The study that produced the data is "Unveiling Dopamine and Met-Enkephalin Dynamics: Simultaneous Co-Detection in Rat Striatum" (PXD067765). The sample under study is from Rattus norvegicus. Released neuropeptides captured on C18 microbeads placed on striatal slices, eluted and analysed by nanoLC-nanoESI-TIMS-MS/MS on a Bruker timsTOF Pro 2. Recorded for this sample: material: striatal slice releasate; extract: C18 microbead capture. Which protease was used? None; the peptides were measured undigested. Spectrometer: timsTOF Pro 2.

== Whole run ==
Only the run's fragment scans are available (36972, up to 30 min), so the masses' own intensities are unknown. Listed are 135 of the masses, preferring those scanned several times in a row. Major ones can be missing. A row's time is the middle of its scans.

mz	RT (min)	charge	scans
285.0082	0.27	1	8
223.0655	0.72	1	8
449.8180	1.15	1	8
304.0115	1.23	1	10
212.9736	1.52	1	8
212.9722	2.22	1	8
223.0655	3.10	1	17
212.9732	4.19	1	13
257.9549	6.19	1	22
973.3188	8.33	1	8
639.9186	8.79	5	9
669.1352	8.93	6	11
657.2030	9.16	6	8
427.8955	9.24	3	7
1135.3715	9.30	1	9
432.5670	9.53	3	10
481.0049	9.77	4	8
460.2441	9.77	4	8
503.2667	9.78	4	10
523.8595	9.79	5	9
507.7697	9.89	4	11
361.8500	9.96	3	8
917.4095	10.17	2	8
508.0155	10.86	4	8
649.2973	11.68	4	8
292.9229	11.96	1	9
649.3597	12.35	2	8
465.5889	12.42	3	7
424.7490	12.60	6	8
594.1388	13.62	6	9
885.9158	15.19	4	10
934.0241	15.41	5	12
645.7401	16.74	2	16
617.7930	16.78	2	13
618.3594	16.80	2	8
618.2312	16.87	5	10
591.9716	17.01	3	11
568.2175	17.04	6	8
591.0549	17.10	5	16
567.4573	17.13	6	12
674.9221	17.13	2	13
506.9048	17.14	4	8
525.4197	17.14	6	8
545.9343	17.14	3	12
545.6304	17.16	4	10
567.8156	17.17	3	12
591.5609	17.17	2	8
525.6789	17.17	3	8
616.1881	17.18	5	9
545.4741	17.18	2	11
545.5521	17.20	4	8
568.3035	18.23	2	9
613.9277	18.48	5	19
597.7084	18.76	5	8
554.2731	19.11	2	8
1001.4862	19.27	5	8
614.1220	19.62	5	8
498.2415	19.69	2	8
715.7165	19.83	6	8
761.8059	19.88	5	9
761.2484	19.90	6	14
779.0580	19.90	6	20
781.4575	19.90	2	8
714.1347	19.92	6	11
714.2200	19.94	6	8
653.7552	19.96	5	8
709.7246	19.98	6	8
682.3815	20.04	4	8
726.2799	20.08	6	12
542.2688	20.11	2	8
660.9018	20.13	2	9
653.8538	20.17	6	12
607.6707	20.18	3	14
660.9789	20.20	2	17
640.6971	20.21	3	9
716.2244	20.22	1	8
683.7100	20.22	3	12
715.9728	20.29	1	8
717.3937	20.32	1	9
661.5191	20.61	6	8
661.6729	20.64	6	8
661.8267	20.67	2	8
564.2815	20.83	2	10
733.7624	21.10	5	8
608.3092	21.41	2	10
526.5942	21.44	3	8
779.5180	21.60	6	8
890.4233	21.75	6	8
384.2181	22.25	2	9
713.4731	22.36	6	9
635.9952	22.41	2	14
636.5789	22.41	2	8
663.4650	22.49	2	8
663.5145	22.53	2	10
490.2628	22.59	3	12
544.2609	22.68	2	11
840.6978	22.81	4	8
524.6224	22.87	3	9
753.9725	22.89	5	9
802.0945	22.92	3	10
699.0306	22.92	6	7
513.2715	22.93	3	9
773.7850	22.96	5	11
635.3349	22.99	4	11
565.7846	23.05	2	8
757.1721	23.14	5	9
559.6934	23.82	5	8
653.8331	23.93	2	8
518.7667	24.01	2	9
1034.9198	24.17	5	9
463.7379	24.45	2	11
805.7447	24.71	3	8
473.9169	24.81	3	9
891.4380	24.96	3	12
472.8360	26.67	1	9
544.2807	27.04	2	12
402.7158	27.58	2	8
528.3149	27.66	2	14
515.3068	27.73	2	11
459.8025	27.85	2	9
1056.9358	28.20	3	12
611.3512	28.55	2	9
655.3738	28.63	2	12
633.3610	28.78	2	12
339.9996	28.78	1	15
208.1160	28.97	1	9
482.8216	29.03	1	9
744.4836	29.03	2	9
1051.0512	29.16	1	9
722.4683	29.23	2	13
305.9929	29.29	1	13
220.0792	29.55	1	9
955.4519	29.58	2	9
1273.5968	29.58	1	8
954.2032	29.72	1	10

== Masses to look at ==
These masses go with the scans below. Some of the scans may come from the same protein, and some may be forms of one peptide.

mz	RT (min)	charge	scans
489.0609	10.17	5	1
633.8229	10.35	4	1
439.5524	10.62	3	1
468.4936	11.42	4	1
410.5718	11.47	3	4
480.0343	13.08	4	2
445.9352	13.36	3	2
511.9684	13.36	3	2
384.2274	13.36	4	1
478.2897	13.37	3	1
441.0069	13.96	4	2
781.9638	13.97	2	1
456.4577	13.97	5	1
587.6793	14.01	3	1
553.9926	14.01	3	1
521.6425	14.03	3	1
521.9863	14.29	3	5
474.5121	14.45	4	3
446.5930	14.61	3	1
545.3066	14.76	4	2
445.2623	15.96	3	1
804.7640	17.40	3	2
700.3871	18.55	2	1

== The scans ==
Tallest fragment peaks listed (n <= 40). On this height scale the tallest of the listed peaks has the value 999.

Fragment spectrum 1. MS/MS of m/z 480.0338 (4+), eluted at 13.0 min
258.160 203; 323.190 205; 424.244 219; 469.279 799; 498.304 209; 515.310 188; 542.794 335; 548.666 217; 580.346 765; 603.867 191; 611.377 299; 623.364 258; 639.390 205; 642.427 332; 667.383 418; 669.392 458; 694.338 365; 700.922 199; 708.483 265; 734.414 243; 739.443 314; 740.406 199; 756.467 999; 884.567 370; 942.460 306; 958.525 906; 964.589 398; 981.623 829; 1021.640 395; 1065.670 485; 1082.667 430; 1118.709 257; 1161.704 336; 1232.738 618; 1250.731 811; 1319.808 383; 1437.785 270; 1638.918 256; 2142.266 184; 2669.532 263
Match: RTPPKSPATPKQLRLIN
Match probability: 99%
Close rivals: none
Peak assignments: 756.467 (y6) | 981.623 (y8) | 1250.731 (y11) | 580.346 (b5) | 1232.738 (y11-H2O) | 1065.670 (y9-NH3) | 669.392 (y12++) | 1082.667 (y9) | 667.383 (b6) | 964.589 (y8-NH3) | 1319.808 (y12-H2O) | 884.567 (y7) | 1161.704 (b11) | 739.443 (y6-NH3) | 611.377 (y5-NH3) | 498.304 (y4-NH3) | 639.390 (a6) | 258.160 (b2) | 515.310 (y4)

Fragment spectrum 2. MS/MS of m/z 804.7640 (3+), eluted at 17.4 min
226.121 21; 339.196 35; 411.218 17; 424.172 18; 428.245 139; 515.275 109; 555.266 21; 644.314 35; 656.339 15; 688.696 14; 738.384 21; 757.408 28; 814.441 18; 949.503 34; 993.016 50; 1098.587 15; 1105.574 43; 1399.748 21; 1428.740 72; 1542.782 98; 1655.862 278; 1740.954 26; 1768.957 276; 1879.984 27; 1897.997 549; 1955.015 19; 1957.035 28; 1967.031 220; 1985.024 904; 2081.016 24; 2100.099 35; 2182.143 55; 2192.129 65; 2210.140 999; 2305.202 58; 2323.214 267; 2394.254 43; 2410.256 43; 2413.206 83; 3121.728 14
Match: SPRRLSNVSSSGSINLLESPQLA
Match probability: 90%
Close rivals: none
Peak assignments: 2210.140 (b21) | 1985.024 (b19) | 1897.997 (b18) | 1655.862 (b16) | 1768.957 (b17) | 2323.214 (b22) | 1967.031 (b19-H2O) | 428.245 (y4) | 515.275 (y5) | 1542.782 (b15) | 1428.740 (b14) | 2192.129 (b21-H2O) | 2305.202 (b22-H2O) | 2182.143 (a21) | 993.016 (b19++) | 1105.574 (b21++) | 644.314 (y6) | 339.196 (internal PQL) | 949.503 (b18++) | 757.408 (y7) | 1957.035 (a19) | 1879.984 (b18-H2O) | 1740.954 (a17) | 226.121 (internal PQ) | 411.218 (y4-NH3)

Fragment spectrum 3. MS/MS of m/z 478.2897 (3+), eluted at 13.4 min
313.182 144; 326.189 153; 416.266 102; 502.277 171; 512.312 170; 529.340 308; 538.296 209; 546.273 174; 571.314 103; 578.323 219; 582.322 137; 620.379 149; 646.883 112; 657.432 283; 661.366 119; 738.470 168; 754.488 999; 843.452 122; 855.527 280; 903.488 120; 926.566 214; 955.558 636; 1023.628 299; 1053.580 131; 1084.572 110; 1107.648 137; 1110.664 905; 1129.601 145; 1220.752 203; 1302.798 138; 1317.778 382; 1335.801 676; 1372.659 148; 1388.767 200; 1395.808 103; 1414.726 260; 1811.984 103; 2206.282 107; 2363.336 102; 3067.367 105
Match: PPKSPATPKQLRL
Match probability: 99%
Close rivals: none
Peak assignments: 754.488 (y6) | 1110.664 (y10) | 1335.801 (y12) | 1317.778 (y12-H2O) | 529.340 (y4) | 1023.628 (y9) | 657.432 (y5) | 855.527 (y7) | 578.323 (b6) | 926.566 (y8) | 1220.752 (y11-H2O) | 512.312 (y9++) | 313.182 (internal PKS) | 582.322 (internal PKSPAT) | 661.366 (b7-H2O)

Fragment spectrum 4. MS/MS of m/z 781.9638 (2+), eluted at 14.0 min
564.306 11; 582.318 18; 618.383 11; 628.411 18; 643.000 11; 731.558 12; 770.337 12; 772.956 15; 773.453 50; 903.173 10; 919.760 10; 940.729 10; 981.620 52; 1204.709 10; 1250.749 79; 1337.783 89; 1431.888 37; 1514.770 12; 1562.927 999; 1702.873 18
Match: PKSPATPKQLRLIN
Match probability: 90%
Close rivals: none
Peak assignments: 1562.927 (p) | 1337.783 (y12) | 1250.749 (y11) | 981.620 (y8) | 773.453 (p-NH3++) | 582.318 (b6) | 628.411 (y5) | 772.956 (p-H2O++) | 564.306 (b6-H2O) | 1204.709 (b11)

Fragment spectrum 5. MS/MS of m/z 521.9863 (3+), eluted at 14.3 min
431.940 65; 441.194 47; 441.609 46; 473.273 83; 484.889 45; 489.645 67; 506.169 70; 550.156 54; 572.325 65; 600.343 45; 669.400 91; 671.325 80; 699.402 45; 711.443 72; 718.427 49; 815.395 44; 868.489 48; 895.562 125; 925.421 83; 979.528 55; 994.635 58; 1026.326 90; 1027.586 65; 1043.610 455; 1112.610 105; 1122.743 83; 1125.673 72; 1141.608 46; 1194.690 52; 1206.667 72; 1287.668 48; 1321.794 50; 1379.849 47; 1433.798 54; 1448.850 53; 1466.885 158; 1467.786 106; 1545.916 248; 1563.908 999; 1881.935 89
Match: PSEKKVAIIRTPPK
Match probability: 90%
Close rivals: none
Peak assignments: 1466.885 (y13) | 895.562 (y8) | 669.400 (b6) | 1122.743 (y10) | 1206.667 (b11-NH3) | 711.443 (y6) | 994.635 (y9) | 1448.850 (y13-H2O) | 1379.849 (y12)

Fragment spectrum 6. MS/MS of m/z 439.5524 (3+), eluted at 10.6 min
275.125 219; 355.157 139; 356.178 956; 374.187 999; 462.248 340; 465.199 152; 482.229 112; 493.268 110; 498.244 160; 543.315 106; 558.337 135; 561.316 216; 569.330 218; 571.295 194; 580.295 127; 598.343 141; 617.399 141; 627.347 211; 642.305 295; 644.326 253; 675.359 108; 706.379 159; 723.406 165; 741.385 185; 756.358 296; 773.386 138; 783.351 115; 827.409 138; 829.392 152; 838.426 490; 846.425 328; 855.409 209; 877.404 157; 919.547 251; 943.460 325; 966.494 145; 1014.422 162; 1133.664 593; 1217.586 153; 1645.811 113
Match: HHVPGGGNVKIDS
Match probability: 99%
Close rivals: none
Peak assignments: 374.187 (b3) | 356.178 (b3-H2O) | 462.248 (y4) | 846.425 (y9) | 943.460 (y10) | 756.358 (b8) | 642.305 (b7) | 275.125 (b2) | 561.316 (y5) | 855.409 (b9) | 829.392 (y9-NH3) | 966.494 (b10-NH3) | 827.409 (a9) | 482.229 (internal PGGGNV) | 675.359 (y6) | 543.315 (y5-H2O)

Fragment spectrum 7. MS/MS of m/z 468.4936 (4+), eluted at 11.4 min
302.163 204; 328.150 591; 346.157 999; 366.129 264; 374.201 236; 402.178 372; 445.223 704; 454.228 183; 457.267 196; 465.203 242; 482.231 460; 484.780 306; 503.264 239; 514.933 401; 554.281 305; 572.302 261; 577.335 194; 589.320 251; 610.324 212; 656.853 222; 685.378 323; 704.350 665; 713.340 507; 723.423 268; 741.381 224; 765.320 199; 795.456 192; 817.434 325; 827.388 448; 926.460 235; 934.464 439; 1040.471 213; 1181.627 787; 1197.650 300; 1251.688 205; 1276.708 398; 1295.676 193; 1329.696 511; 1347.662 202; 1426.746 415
Match: AHHVPGGGNVKIDSQKLN
Match probability: 99%
Close rivals: none
Peak assignments: 346.157 (b3) | 445.223 (b4) | 704.350 (y6) | 328.150 (b3-H2O) | 1329.696 (y13) | 713.340 (b8) | 482.231 (internal PGGGNV) | 827.388 (b9) | 1426.746 (y14) | 817.434 (y7) | 1197.650 (y11-H2O) | 572.302 (y5-NH3) | 589.320 (y5) | 926.460 (b10) | 656.853 (y13-NH3++) | 457.267 (internal SQKL)

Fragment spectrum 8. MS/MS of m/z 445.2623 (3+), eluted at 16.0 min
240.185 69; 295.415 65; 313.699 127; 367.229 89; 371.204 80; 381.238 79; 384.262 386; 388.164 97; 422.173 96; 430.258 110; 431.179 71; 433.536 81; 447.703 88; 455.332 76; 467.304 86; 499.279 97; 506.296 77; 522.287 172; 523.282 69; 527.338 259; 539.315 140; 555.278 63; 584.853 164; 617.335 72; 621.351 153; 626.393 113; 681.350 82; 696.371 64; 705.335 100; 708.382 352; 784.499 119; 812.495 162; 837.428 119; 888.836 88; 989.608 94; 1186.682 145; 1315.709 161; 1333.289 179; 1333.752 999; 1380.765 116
Match: RVKIESVKLDF
Match probability: 99%
Close rivals: none
Peak assignments: 384.262 (b3) | 708.382 (y6) | 527.338 (b9++) | 522.287 (y4) | 584.853 (b10++) | 812.495 (b7) | 621.351 (y5) | 313.699 (b5++) | 784.499 (a7) | 837.428 (y7) | 626.393 (b5) | 523.282 (y4 isotope)

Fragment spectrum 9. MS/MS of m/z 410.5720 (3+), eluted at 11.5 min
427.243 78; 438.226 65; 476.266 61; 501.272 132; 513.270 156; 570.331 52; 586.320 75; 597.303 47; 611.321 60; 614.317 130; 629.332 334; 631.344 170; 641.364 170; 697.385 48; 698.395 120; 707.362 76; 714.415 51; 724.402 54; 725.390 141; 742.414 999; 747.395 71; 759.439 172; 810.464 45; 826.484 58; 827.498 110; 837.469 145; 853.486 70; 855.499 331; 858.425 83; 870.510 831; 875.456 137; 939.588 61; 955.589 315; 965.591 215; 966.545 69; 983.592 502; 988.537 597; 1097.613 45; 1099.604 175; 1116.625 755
Match: IKLQRDTKID
Match probability: 98%
Close rivals: none
Peak assignments: 1116.625 (y9) | 988.537 (y8) | 983.592 (b8) | 855.499 (b7) | 955.589 (a8) | 965.591 (b8-H2O) | 1099.604 (y9-NH3) | 513.270 (internal LQRD) | 875.456 (y7) | 501.272 (internal RDTK) | 827.498 (a7) | 858.425 (y7-NH3) | 747.395 (y6) | 438.226 (y7++) | 476.266 (y4)

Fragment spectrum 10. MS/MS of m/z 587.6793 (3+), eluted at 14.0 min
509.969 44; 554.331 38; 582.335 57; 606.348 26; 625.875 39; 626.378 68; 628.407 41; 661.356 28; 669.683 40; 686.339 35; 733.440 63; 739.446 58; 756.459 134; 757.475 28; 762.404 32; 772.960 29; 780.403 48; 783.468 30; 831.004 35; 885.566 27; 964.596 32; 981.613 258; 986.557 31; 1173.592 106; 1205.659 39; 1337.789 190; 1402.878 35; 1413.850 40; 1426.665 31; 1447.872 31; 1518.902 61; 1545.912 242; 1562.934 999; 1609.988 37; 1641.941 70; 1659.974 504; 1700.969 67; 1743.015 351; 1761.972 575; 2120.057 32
Relative to scan 4, this peptide measures about 198.10 Da heavier. Shared peaks include that scan's y5, y8 and y12.
Match: TPPKSPATPKQLRLIN
Match probability: 99%
Close rivals: none
Peak assignments: 1562.934 (y14) | 1659.974 (y15) | 981.613 (y8) | 1545.912 (y14-NH3) | 1337.789 (y12) | 756.459 (y6) | 1641.941 (y15-H2O) | 733.440 (y13++) | 739.446 (y6-NH3) | 628.407 (y5) | 625.875 (y11++) | 964.596 (y8-NH3) | 762.404 (b8-H2O) | 1447.872 (y13-H2O) | 772.960 (y14-H2O++) | 757.475 (y6 isotope) | 661.356 (b7-H2O)

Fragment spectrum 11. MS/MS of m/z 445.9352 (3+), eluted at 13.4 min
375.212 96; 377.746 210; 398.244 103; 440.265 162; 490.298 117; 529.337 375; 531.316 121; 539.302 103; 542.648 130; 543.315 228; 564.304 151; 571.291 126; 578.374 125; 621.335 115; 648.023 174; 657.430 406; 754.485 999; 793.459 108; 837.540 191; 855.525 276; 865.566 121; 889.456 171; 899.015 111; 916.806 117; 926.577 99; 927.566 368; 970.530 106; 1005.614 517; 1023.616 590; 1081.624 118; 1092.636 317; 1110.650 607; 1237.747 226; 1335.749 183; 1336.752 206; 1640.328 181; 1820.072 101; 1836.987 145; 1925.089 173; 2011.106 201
Against scan 3, this peptide measures about 97.06 Da lighter. The peaks in common include that scan's y4, y5, y6, y7, y8, y9 and y10.
Match: PKSPATPKQLRL
Match probability: 99%
Close rivals: none
Peak assignments: 754.485 (y6) | 1110.650 (y10) | 1023.616 (y9) | 1005.614 (y9-H2O) | 657.430 (y5) | 529.337 (y4) | 1092.636 (y10-H2O) | 855.525 (y7) | 377.746 (y6++) | 440.265 (p-NH3+++) | 564.304 (b6-H2O) | 398.244 (internal QLR) | 926.577 (y8)

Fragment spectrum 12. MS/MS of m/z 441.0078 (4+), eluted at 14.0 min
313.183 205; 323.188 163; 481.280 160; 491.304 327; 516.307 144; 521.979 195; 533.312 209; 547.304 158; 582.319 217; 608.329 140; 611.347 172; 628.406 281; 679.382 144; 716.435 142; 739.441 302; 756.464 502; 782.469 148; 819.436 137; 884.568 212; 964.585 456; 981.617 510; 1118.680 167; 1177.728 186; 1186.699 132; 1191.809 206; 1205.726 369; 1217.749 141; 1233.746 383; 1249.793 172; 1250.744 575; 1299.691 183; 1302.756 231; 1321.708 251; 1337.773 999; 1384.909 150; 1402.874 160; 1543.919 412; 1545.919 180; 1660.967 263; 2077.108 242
The same neutral mass as scan 10, at another charge and at about the same time. Shared peaks include scan 10's y5, y6, y8 and y12.
Match: TPPKSPATPKQLRLIN
Match probability: 99%
Close rivals: none
Peak assignments: 1337.773 (y12) | 1250.744 (y11) | 981.617 (y8) | 756.464 (y6) | 964.585 (y8-NH3) | 1233.746 (y11-NH3) | 491.304 (y8++) | 739.441 (y6-NH3) | 628.406 (y5) | 582.319 (internal PKSPAT) | 884.568 (y7) | 533.312 (y9-NH3++) | 313.183 (internal PKS) | 1545.919 (y14-NH3) | 679.382 (b7) | 608.329 (b6)

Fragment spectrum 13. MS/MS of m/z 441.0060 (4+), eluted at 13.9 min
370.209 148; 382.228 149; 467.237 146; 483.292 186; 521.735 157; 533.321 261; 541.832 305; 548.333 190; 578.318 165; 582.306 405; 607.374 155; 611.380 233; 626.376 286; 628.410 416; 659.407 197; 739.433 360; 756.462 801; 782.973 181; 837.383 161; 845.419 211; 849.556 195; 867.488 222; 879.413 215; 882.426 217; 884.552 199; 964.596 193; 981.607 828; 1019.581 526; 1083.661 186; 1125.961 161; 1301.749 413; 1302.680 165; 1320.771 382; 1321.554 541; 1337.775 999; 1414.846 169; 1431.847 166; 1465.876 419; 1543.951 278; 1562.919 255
The same precursor as scan 12 and at about the same time. Recurring here: scan 12's y5, y6, y7, y8 and y12.
Match: TPPKSPATPKQLRLIN
Match probability: 99%
Close rivals: none
Peak assignments: 1337.775 (y12) | 981.607 (y8) | 756.462 (y6) | 1465.876 (y13) | 628.410 (y5) | 739.433 (y6-NH3) | 541.832 (y9++) | 533.321 (y9-NH3++) | 1562.919 (y14) | 611.380 (y5-NH3) | 884.552 (y7) | 964.596 (y8-NH3) | 578.318 (internal PPKSPA)

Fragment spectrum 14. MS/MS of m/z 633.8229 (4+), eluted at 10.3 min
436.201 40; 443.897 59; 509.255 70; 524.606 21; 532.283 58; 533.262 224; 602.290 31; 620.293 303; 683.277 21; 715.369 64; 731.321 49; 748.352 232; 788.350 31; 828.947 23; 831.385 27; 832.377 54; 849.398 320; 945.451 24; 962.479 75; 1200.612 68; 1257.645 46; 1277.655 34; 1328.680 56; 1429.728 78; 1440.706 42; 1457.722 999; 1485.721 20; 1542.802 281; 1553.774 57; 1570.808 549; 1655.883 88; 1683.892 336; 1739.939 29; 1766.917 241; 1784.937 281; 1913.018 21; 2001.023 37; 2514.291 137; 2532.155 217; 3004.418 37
Match: REHAKARVDHGAEIITQSPSRSS
Match probability: 99%
Close rivals: none
Peak assignments: 1457.722 (b13) | 1570.808 (b14) | 1683.892 (b15) | 849.398 (y8) | 620.293 (y6) | 1542.802 (a14) | 1784.937 (b16) | 1766.917 (b16-H2O) | 748.352 (y7) | 533.262 (y5) | 1655.883 (a15) | 1429.728 (a13) | 962.479 (y9) | 1200.612 (b10) | 532.283 (b9++) | 1553.774 (b14-NH3) | 1328.680 (b12) | 832.377 (y8-NH3) | 731.321 (y7-NH3) | 1257.645 (b11) | 1440.706 (b13-NH3) | 602.290 (y6-H2O) | 831.385 (y8-H2O) | 945.451 (y9-NH3)

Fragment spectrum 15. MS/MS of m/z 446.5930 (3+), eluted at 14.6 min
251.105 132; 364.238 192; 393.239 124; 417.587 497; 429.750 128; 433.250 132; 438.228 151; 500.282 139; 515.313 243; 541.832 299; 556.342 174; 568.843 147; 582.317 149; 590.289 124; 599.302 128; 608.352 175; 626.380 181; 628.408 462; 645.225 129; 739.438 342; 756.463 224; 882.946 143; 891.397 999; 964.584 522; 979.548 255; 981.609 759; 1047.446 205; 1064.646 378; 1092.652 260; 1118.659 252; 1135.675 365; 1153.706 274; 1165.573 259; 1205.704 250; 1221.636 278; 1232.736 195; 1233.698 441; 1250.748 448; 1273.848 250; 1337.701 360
Compared with scan 4, the neutral mass is about 225.16 Da lighter. Recurring here: that scan's y5, y8 and y11. Shifted by that mass: scan 4's b11 to 979.548 (b9 here).
Match: SPATPKQLRLIN
Match probability: 99%
Close rivals: none
Peak assignments: 981.609 (y8) | 964.584 (y8-NH3) | 417.587 (y11+++) | 628.408 (y5) | 1250.748 (y11) | 1233.698 (y11-NH3) | 1064.646 (y9-H2O) | 1135.675 (y10-H2O) | 739.438 (y6-NH3) | 541.832 (y9++) | 1153.706 (y10) | 1092.652 (b10) | 979.548 (b9) | 1205.704 (b11) | 515.313 (y4) | 756.463 (y6) | 1232.736 (y11-H2O) | 582.317 (b6) | 568.843 (y10-NH3++)

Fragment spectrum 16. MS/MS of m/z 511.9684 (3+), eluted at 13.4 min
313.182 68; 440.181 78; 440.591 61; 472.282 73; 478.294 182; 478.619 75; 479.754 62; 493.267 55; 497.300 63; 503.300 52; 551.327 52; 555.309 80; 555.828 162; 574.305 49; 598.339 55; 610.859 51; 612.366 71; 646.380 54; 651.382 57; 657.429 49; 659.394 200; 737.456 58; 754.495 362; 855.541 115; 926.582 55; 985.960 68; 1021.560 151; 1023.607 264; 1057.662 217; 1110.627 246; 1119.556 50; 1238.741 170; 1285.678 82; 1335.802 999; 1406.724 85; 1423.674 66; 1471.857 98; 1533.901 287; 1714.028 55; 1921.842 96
Against scan 3, the neutral mass is about 101.04 Da heavier. Shared peaks include scan 3's y5, y6, y7, y8, y9 and y12.
Match: TPPKSPATPKQLRL
Match probability: 99%
Close rivals: none
Peak assignments: 1335.802 (y12) | 754.495 (y6) | 1533.901 (p) | 1023.607 (y9) | 1110.627 (y10) | 659.394 (y12-H2O++) | 478.294 (y13+++) | 1238.741 (y11) | 555.828 (y10++) | 855.541 (y7) | 313.182 (internal PKS) | 737.456 (y6-NH3) | 493.267 (b5-H2O) | 926.582 (y8) | 503.300 (b10++) | 610.859 (y11-H2O++) | 657.429 (y5)

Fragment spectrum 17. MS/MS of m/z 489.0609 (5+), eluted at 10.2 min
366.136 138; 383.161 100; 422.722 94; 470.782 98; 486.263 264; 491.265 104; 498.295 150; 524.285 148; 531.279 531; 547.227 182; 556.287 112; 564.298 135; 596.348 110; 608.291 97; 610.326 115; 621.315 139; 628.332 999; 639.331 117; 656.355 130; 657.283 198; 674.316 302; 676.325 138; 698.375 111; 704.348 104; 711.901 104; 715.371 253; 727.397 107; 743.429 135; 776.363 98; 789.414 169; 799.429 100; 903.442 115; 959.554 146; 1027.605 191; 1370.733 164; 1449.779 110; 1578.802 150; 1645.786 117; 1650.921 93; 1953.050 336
Match: KEKAQAKVGSLDNAHHVPGGGNVK
Match probability: 90%
Close rivals: none
Peak assignments: 628.332 (y7) | 531.279 (y6) | 789.414 (b15++) | 656.355 (b6) | 639.331 (b6-NH3) | 727.397 (y8) | 383.161 (internal PGGGN) | 470.782 (b9++)

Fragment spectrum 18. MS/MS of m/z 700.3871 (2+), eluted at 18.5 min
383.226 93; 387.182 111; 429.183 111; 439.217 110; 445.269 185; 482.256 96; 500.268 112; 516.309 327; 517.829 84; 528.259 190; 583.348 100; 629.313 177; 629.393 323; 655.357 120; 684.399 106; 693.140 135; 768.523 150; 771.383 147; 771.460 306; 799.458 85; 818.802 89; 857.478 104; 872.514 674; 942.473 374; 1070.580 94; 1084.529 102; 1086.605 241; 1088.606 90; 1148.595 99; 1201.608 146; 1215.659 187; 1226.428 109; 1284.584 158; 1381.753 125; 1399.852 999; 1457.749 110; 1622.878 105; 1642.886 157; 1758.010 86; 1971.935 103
Match: LAEDVTAALAKQGL
Match probability: 99%
Close rivals: none
Peak assignments: 872.514 (y9) | 516.309 (y5) | 629.393 (y6) | 771.460 (y8) | 1086.605 (y11) | 528.259 (b5) | 1215.659 (y12) | 445.269 (y4) | 629.313 (b6) | 771.383 (b8) | 500.268 (a5) | 387.182 (internal DVTA) | 429.183 (b4)

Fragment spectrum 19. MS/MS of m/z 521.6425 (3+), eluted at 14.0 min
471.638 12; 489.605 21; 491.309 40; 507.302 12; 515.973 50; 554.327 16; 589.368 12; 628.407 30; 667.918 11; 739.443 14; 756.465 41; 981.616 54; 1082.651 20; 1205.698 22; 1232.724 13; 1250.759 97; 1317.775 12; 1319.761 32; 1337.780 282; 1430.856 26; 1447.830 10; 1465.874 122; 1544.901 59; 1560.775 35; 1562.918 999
Same neutral mass as scan 4, at another charge and at about the same time. Shared peaks include scan 4's y5, y8, y11 and y12.
Match: PKSPATPKQLRLIN
Match probability: 99%
Close rivals: none
Peak assignments: 1562.918 (p) | 1337.780 (y12) | 1465.874 (y13) | 1250.759 (y11) | 981.616 (y8) | 515.973 (p-NH3+++) | 756.465 (y6) | 491.309 (y8++) | 1319.761 (y12-H2O) | 628.407 (y5) | 1430.856 (b13) | 1082.651 (y9) | 739.443 (y6-NH3) | 1232.724 (y11-H2O) | 1317.775 (b12) | 1447.830 (y13-H2O)

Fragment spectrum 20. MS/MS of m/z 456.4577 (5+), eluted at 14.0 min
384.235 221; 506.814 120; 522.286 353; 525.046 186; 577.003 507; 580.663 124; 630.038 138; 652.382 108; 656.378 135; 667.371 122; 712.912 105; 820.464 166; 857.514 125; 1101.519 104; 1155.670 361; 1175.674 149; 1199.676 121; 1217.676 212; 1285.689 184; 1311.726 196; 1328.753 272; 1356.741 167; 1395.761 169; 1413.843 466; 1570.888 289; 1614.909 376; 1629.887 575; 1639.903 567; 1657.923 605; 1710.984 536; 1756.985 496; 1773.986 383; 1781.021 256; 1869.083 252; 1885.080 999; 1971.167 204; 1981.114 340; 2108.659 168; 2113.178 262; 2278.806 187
Against scan 8, this peptide measures about 944.49 Da heavier. Recurring here: scan 8's y4. Moved by the same mass: scan 8's b3 to 1328.753 (b12 here), b5 to 1570.888 (b14 here), b7 to 1756.985 (b16 here).
Match: NIRHRPGGGRVKIESVKLDF
Match probability: 90%
Close rivals: none
Peak assignments: 1885.080 (b17) | 1657.923 (b15) | 1639.903 (b15-H2O) | 1756.985 (b16) | 522.286 (y4) | 1981.114 (b18-NH3) | 1570.888 (b14) | 1328.753 (b12) | 2113.178 (b19) | 384.235 (b3) | 1311.726 (b12-NH3) | 820.464 (b15-H2O++) | 656.378 (b12-NH3++) | 712.912 (b13-NH3++)

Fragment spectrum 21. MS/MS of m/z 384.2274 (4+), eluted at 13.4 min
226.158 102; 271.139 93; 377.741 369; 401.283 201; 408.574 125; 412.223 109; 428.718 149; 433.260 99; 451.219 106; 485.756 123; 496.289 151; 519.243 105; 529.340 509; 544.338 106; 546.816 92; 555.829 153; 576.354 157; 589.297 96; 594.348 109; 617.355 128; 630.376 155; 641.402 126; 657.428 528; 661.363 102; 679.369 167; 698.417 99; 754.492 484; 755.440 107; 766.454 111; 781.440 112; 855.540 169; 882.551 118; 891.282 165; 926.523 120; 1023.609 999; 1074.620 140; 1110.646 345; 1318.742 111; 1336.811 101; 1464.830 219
Same neutral mass as scan 16, at another charge and at about the same time. Recurring here: scan 16's y5, y6, y7, y9, y10 and y10++.
Match: TPPKSPATPKQLRL
Match probability: 99%
Close rivals: none
Peak assignments: 1023.609 (y9) | 657.428 (y5) | 529.340 (y4) | 754.492 (y6) | 377.741 (y6++) | 1110.646 (y10) | 401.283 (y3) | 855.540 (y7) | 679.369 (b7) | 555.829 (y10++) | 1318.742 (y12-NH3) | 661.363 (b7-H2O) | 546.816 (y10-H2O++)

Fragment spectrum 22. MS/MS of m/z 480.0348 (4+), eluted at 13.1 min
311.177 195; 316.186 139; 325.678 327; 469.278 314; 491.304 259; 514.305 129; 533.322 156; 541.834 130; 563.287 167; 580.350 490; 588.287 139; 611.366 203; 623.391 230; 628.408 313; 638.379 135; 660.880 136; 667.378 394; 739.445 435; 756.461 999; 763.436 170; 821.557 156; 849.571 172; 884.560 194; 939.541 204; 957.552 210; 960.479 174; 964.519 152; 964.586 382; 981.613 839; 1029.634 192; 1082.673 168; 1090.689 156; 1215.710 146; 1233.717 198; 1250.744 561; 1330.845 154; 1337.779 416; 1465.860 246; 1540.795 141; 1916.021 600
Same precursor as scan 1 and at about the same time. The peaks in common include scan 1's b5, b6, y6, y7, y8, y9 and y11.
Match: RTPPKSPATPKQLRLIN
Match probability: 99%
Close rivals: none
Peak assignments: 756.461 (y6) | 981.613 (y8) | 1250.744 (y11) | 580.350 (b5) | 739.445 (y6-NH3) | 1337.779 (y12) | 667.378 (b6) | 964.586 (y8-NH3) | 325.678 (b6-NH3++) | 628.408 (y5) | 491.304 (y8++) | 1465.860 (y13) | 623.391 (internal PKQLR) | 1233.717 (y11-NH3) | 884.560 (y7) | 1082.673 (y9) | 533.322 (y9-NH3++) | 660.880 (y12-NH3++) | 541.834 (y9++)

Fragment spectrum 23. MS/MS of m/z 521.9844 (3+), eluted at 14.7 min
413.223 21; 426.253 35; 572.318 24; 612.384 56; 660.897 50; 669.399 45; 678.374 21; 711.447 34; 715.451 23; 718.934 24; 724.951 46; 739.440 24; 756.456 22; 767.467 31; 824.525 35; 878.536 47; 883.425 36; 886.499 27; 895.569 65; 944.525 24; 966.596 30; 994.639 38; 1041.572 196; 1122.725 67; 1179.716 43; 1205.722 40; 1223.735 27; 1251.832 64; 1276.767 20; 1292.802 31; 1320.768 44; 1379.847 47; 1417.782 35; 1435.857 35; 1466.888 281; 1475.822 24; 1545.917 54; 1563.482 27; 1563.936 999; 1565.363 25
The same precursor as scan 5 and at about the same time. Shared peaks include scan 5's b6, y6, y8, y9, y12 and y13.
Match: PSEKKVAIIRTPPK
Match probability: 99%
Close rivals: none
Peak assignments: 1563.936 (p) | 1466.888 (y13) | 1122.725 (b10) | 895.569 (y8) | 612.384 (b11++) | 660.897 (b12++) | 1379.847 (y12) | 878.536 (y8-NH3) | 724.951 (y13-H2O++) | 669.399 (b6) | 1320.768 (b12) | 1205.722 (b11-H2O) | 994.639 (y9) | 824.525 (y7) | 711.447 (y6) | 1292.802 (a12) | 966.596 (b9) | 1223.735 (b11)

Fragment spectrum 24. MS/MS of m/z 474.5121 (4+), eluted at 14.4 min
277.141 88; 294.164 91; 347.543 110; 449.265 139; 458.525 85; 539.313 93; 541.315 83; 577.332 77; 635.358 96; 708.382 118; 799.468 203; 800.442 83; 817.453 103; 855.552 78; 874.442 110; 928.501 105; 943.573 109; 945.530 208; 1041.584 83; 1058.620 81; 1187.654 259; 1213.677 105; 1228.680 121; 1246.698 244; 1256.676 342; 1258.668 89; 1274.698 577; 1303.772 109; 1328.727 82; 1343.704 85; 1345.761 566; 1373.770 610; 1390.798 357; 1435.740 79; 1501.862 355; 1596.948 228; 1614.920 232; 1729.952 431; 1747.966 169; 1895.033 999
Compared with scan 20, this peptide measures about 383.23 Da lighter. Shifted by that mass: scan 20's b12 to 945.530 (b9 here), b14 to 1187.654 (b11 here), b15 to 1274.698 (b12 here), b16 to 1373.770 (b13 here), b17 to 1501.862 (b14 here).
Match: HRPGGGRVKIESVKLDF
Match probability: 99%
Close rivals: none
Peak assignments: 1895.033 (p) | 1373.770 (b13) | 1274.698 (b12) | 1345.761 (a13) | 1729.952 (b16) | 1390.798 (y12) | 1501.862 (b14) | 1256.676 (b12-H2O) | 1187.654 (b11) | 1246.698 (a12) | 1614.920 (b15) | 1596.948 (b15-H2O) | 945.530 (b9) | 799.468 (b15-NH3++) | 708.382 (y6) | 928.501 (b9-NH3) | 817.453 (b8) | 294.164 (b2) | 277.141 (b2-NH3) | 1041.584 (b10-NH3) | 800.442 (b8-NH3) | 1058.620 (b10) | 577.332 (b16+++)

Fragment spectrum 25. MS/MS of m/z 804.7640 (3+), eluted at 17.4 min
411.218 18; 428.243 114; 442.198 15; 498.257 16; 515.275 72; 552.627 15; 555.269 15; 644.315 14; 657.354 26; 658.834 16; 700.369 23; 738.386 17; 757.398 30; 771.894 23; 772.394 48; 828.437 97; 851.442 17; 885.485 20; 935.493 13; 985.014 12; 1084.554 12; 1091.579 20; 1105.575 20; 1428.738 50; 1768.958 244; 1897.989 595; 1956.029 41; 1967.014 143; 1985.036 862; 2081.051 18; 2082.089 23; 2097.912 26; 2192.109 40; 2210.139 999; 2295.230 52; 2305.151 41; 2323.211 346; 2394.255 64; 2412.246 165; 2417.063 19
Same precursor as scan 2 and at about the same time. Shared peaks include that scan's b19, b21, b21++, b22, y4, y5, y6 and y7.
Match: SPRRLSNVSSSGSINLLESPQLA
Match probability: 90%
Close rivals: none
Peak assignments: 2210.139 (b21) | 1985.036 (b19) | 1897.989 (b18) | 2323.211 (b22) | 1768.958 (b17) | 2412.246 (p) | 1967.014 (b19-H2O) | 428.243 (y4) | 828.437 (b16++) | 515.275 (y5) | 2295.230 (a22) | 1428.738 (b14) | 2305.151 (b22-H2O) | 2192.109 (b21-H2O) | 757.398 (y7) | 771.894 (b15++) | 2082.089 (b20) | 1105.575 (b21++) | 411.218 (y4-NH3) | 498.257 (y5-NH3) | 644.315 (y6) | 1084.554 (b10)

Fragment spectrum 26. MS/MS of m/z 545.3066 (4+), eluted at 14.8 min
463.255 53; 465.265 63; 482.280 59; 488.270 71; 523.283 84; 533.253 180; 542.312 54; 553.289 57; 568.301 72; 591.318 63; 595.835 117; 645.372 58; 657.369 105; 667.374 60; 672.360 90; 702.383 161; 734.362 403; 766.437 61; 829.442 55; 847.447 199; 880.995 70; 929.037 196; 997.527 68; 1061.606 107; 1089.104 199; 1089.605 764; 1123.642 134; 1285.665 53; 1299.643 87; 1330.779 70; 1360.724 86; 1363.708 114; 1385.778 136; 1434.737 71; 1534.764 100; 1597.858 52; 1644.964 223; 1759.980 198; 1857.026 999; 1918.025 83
Match: [Gln->pyro-Glu]-QPLPDLKNVKSKIGSTDNIK
Match probability: 99%
Close rivals: none
Peak assignments: 1857.026 (y17) | 1089.605 (p++) | 734.362 (y7) | 1644.964 (y15) | 847.447 (y8) | 1759.980 (y16) | 929.037 (y17++) | 702.383 (y13++) | 1385.778 (y13-H2O) | 595.835 (y11++) | 657.369 (y18+++) | 523.283 (y10-NH3++) | 568.301 (internal PDLKN) | 488.270 (y9++) | 766.437 (y14++) | 667.374 (internal PDLKNV) | 482.280 (b13+++) | 645.372 (y12++) | 829.442 (y8-H2O)

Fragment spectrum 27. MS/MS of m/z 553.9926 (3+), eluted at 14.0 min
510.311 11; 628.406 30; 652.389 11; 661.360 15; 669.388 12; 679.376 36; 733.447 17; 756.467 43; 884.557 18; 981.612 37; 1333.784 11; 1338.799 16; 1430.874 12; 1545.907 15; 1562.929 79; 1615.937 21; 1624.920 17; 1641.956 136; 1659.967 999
Compared with scan 4, this peptide measures about 97.04 Da heavier. The peaks in common include that scan's y5 and y8. Shifted by that mass: scan 4's b6 to 679.376 (b7 here).
Match: PPKSPATPKQLRLIN
Match probability: 99%
Close rivals: none
Peak assignments: 1659.967 (p) | 1562.929 (y14) | 756.467 (y6) | 981.612 (y8) | 679.376 (b7) | 628.406 (y5) | 884.557 (y7) | 733.447 (y13++) | 661.360 (b7-H2O) | 1545.907 (y14-NH3) | 669.388 (y12++)

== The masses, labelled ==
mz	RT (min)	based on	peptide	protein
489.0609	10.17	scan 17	KEKAQAKVGSLDNAHHVPGGGNVK	Map2
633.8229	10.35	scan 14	REHAKARVDHGAEIITQSPSRSS	Map2
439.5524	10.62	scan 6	HHVPGGGNVKIDS	Map2
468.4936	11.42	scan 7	AHHVPGGGNVKIDSQKLN	Map2
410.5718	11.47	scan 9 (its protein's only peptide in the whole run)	IKLQRDTKID	Gpi (rests on one peptide)
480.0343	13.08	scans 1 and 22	RTPPKSPATPKQLRLIN	Map2
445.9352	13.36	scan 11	PKSPATPKQLRL	Map2
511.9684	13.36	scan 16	TPPKSPATPKQLRL	Map2
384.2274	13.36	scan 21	TPPKSPATPKQLRL	Map2
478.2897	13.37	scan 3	PPKSPATPKQLRL	Map2
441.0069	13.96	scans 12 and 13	TPPKSPATPKQLRLIN	Map2
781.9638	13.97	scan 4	PKSPATPKQLRLIN	Map2
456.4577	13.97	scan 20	NIRHRPGGGRVKIESVKLDF	Map2
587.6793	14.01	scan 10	TPPKSPATPKQLRLIN	Map2
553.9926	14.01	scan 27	PPKSPATPKQLRLIN	Map2
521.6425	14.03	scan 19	PKSPATPKQLRLIN	Map2
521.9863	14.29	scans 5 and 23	PSEKKVAIIRTPPK	Map2
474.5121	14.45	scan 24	HRPGGGRVKIESVKLDF	Map2
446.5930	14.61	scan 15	SPATPKQLRLIN	Map2
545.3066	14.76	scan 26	[Gln->pyro-Glu]-QPLPDLKNVKSKIGSTDNIK	Map2
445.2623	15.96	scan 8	RVKIESVKLDF	Map2
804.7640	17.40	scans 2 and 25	SPRRLSNVSSSGSINLLESPQLA	Map2
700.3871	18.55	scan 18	LAEDVTAALAKQGL	Map2

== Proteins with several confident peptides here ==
- Scans 1, 2, 3, 4, 5, 6, 7, 8, 10, 11, 12, 13, 14, 15, 16, 17, 18, 19, 20, 21, 22, 23, 24, 25, 26 and 27: 19 peptides of Microtubule-associated protein 2 (Map2, P15146). These scans cover residues 1642-1687, 1747-1797, 1799-1821, 1824-1846 and 1848-1861 of its 1861 residues.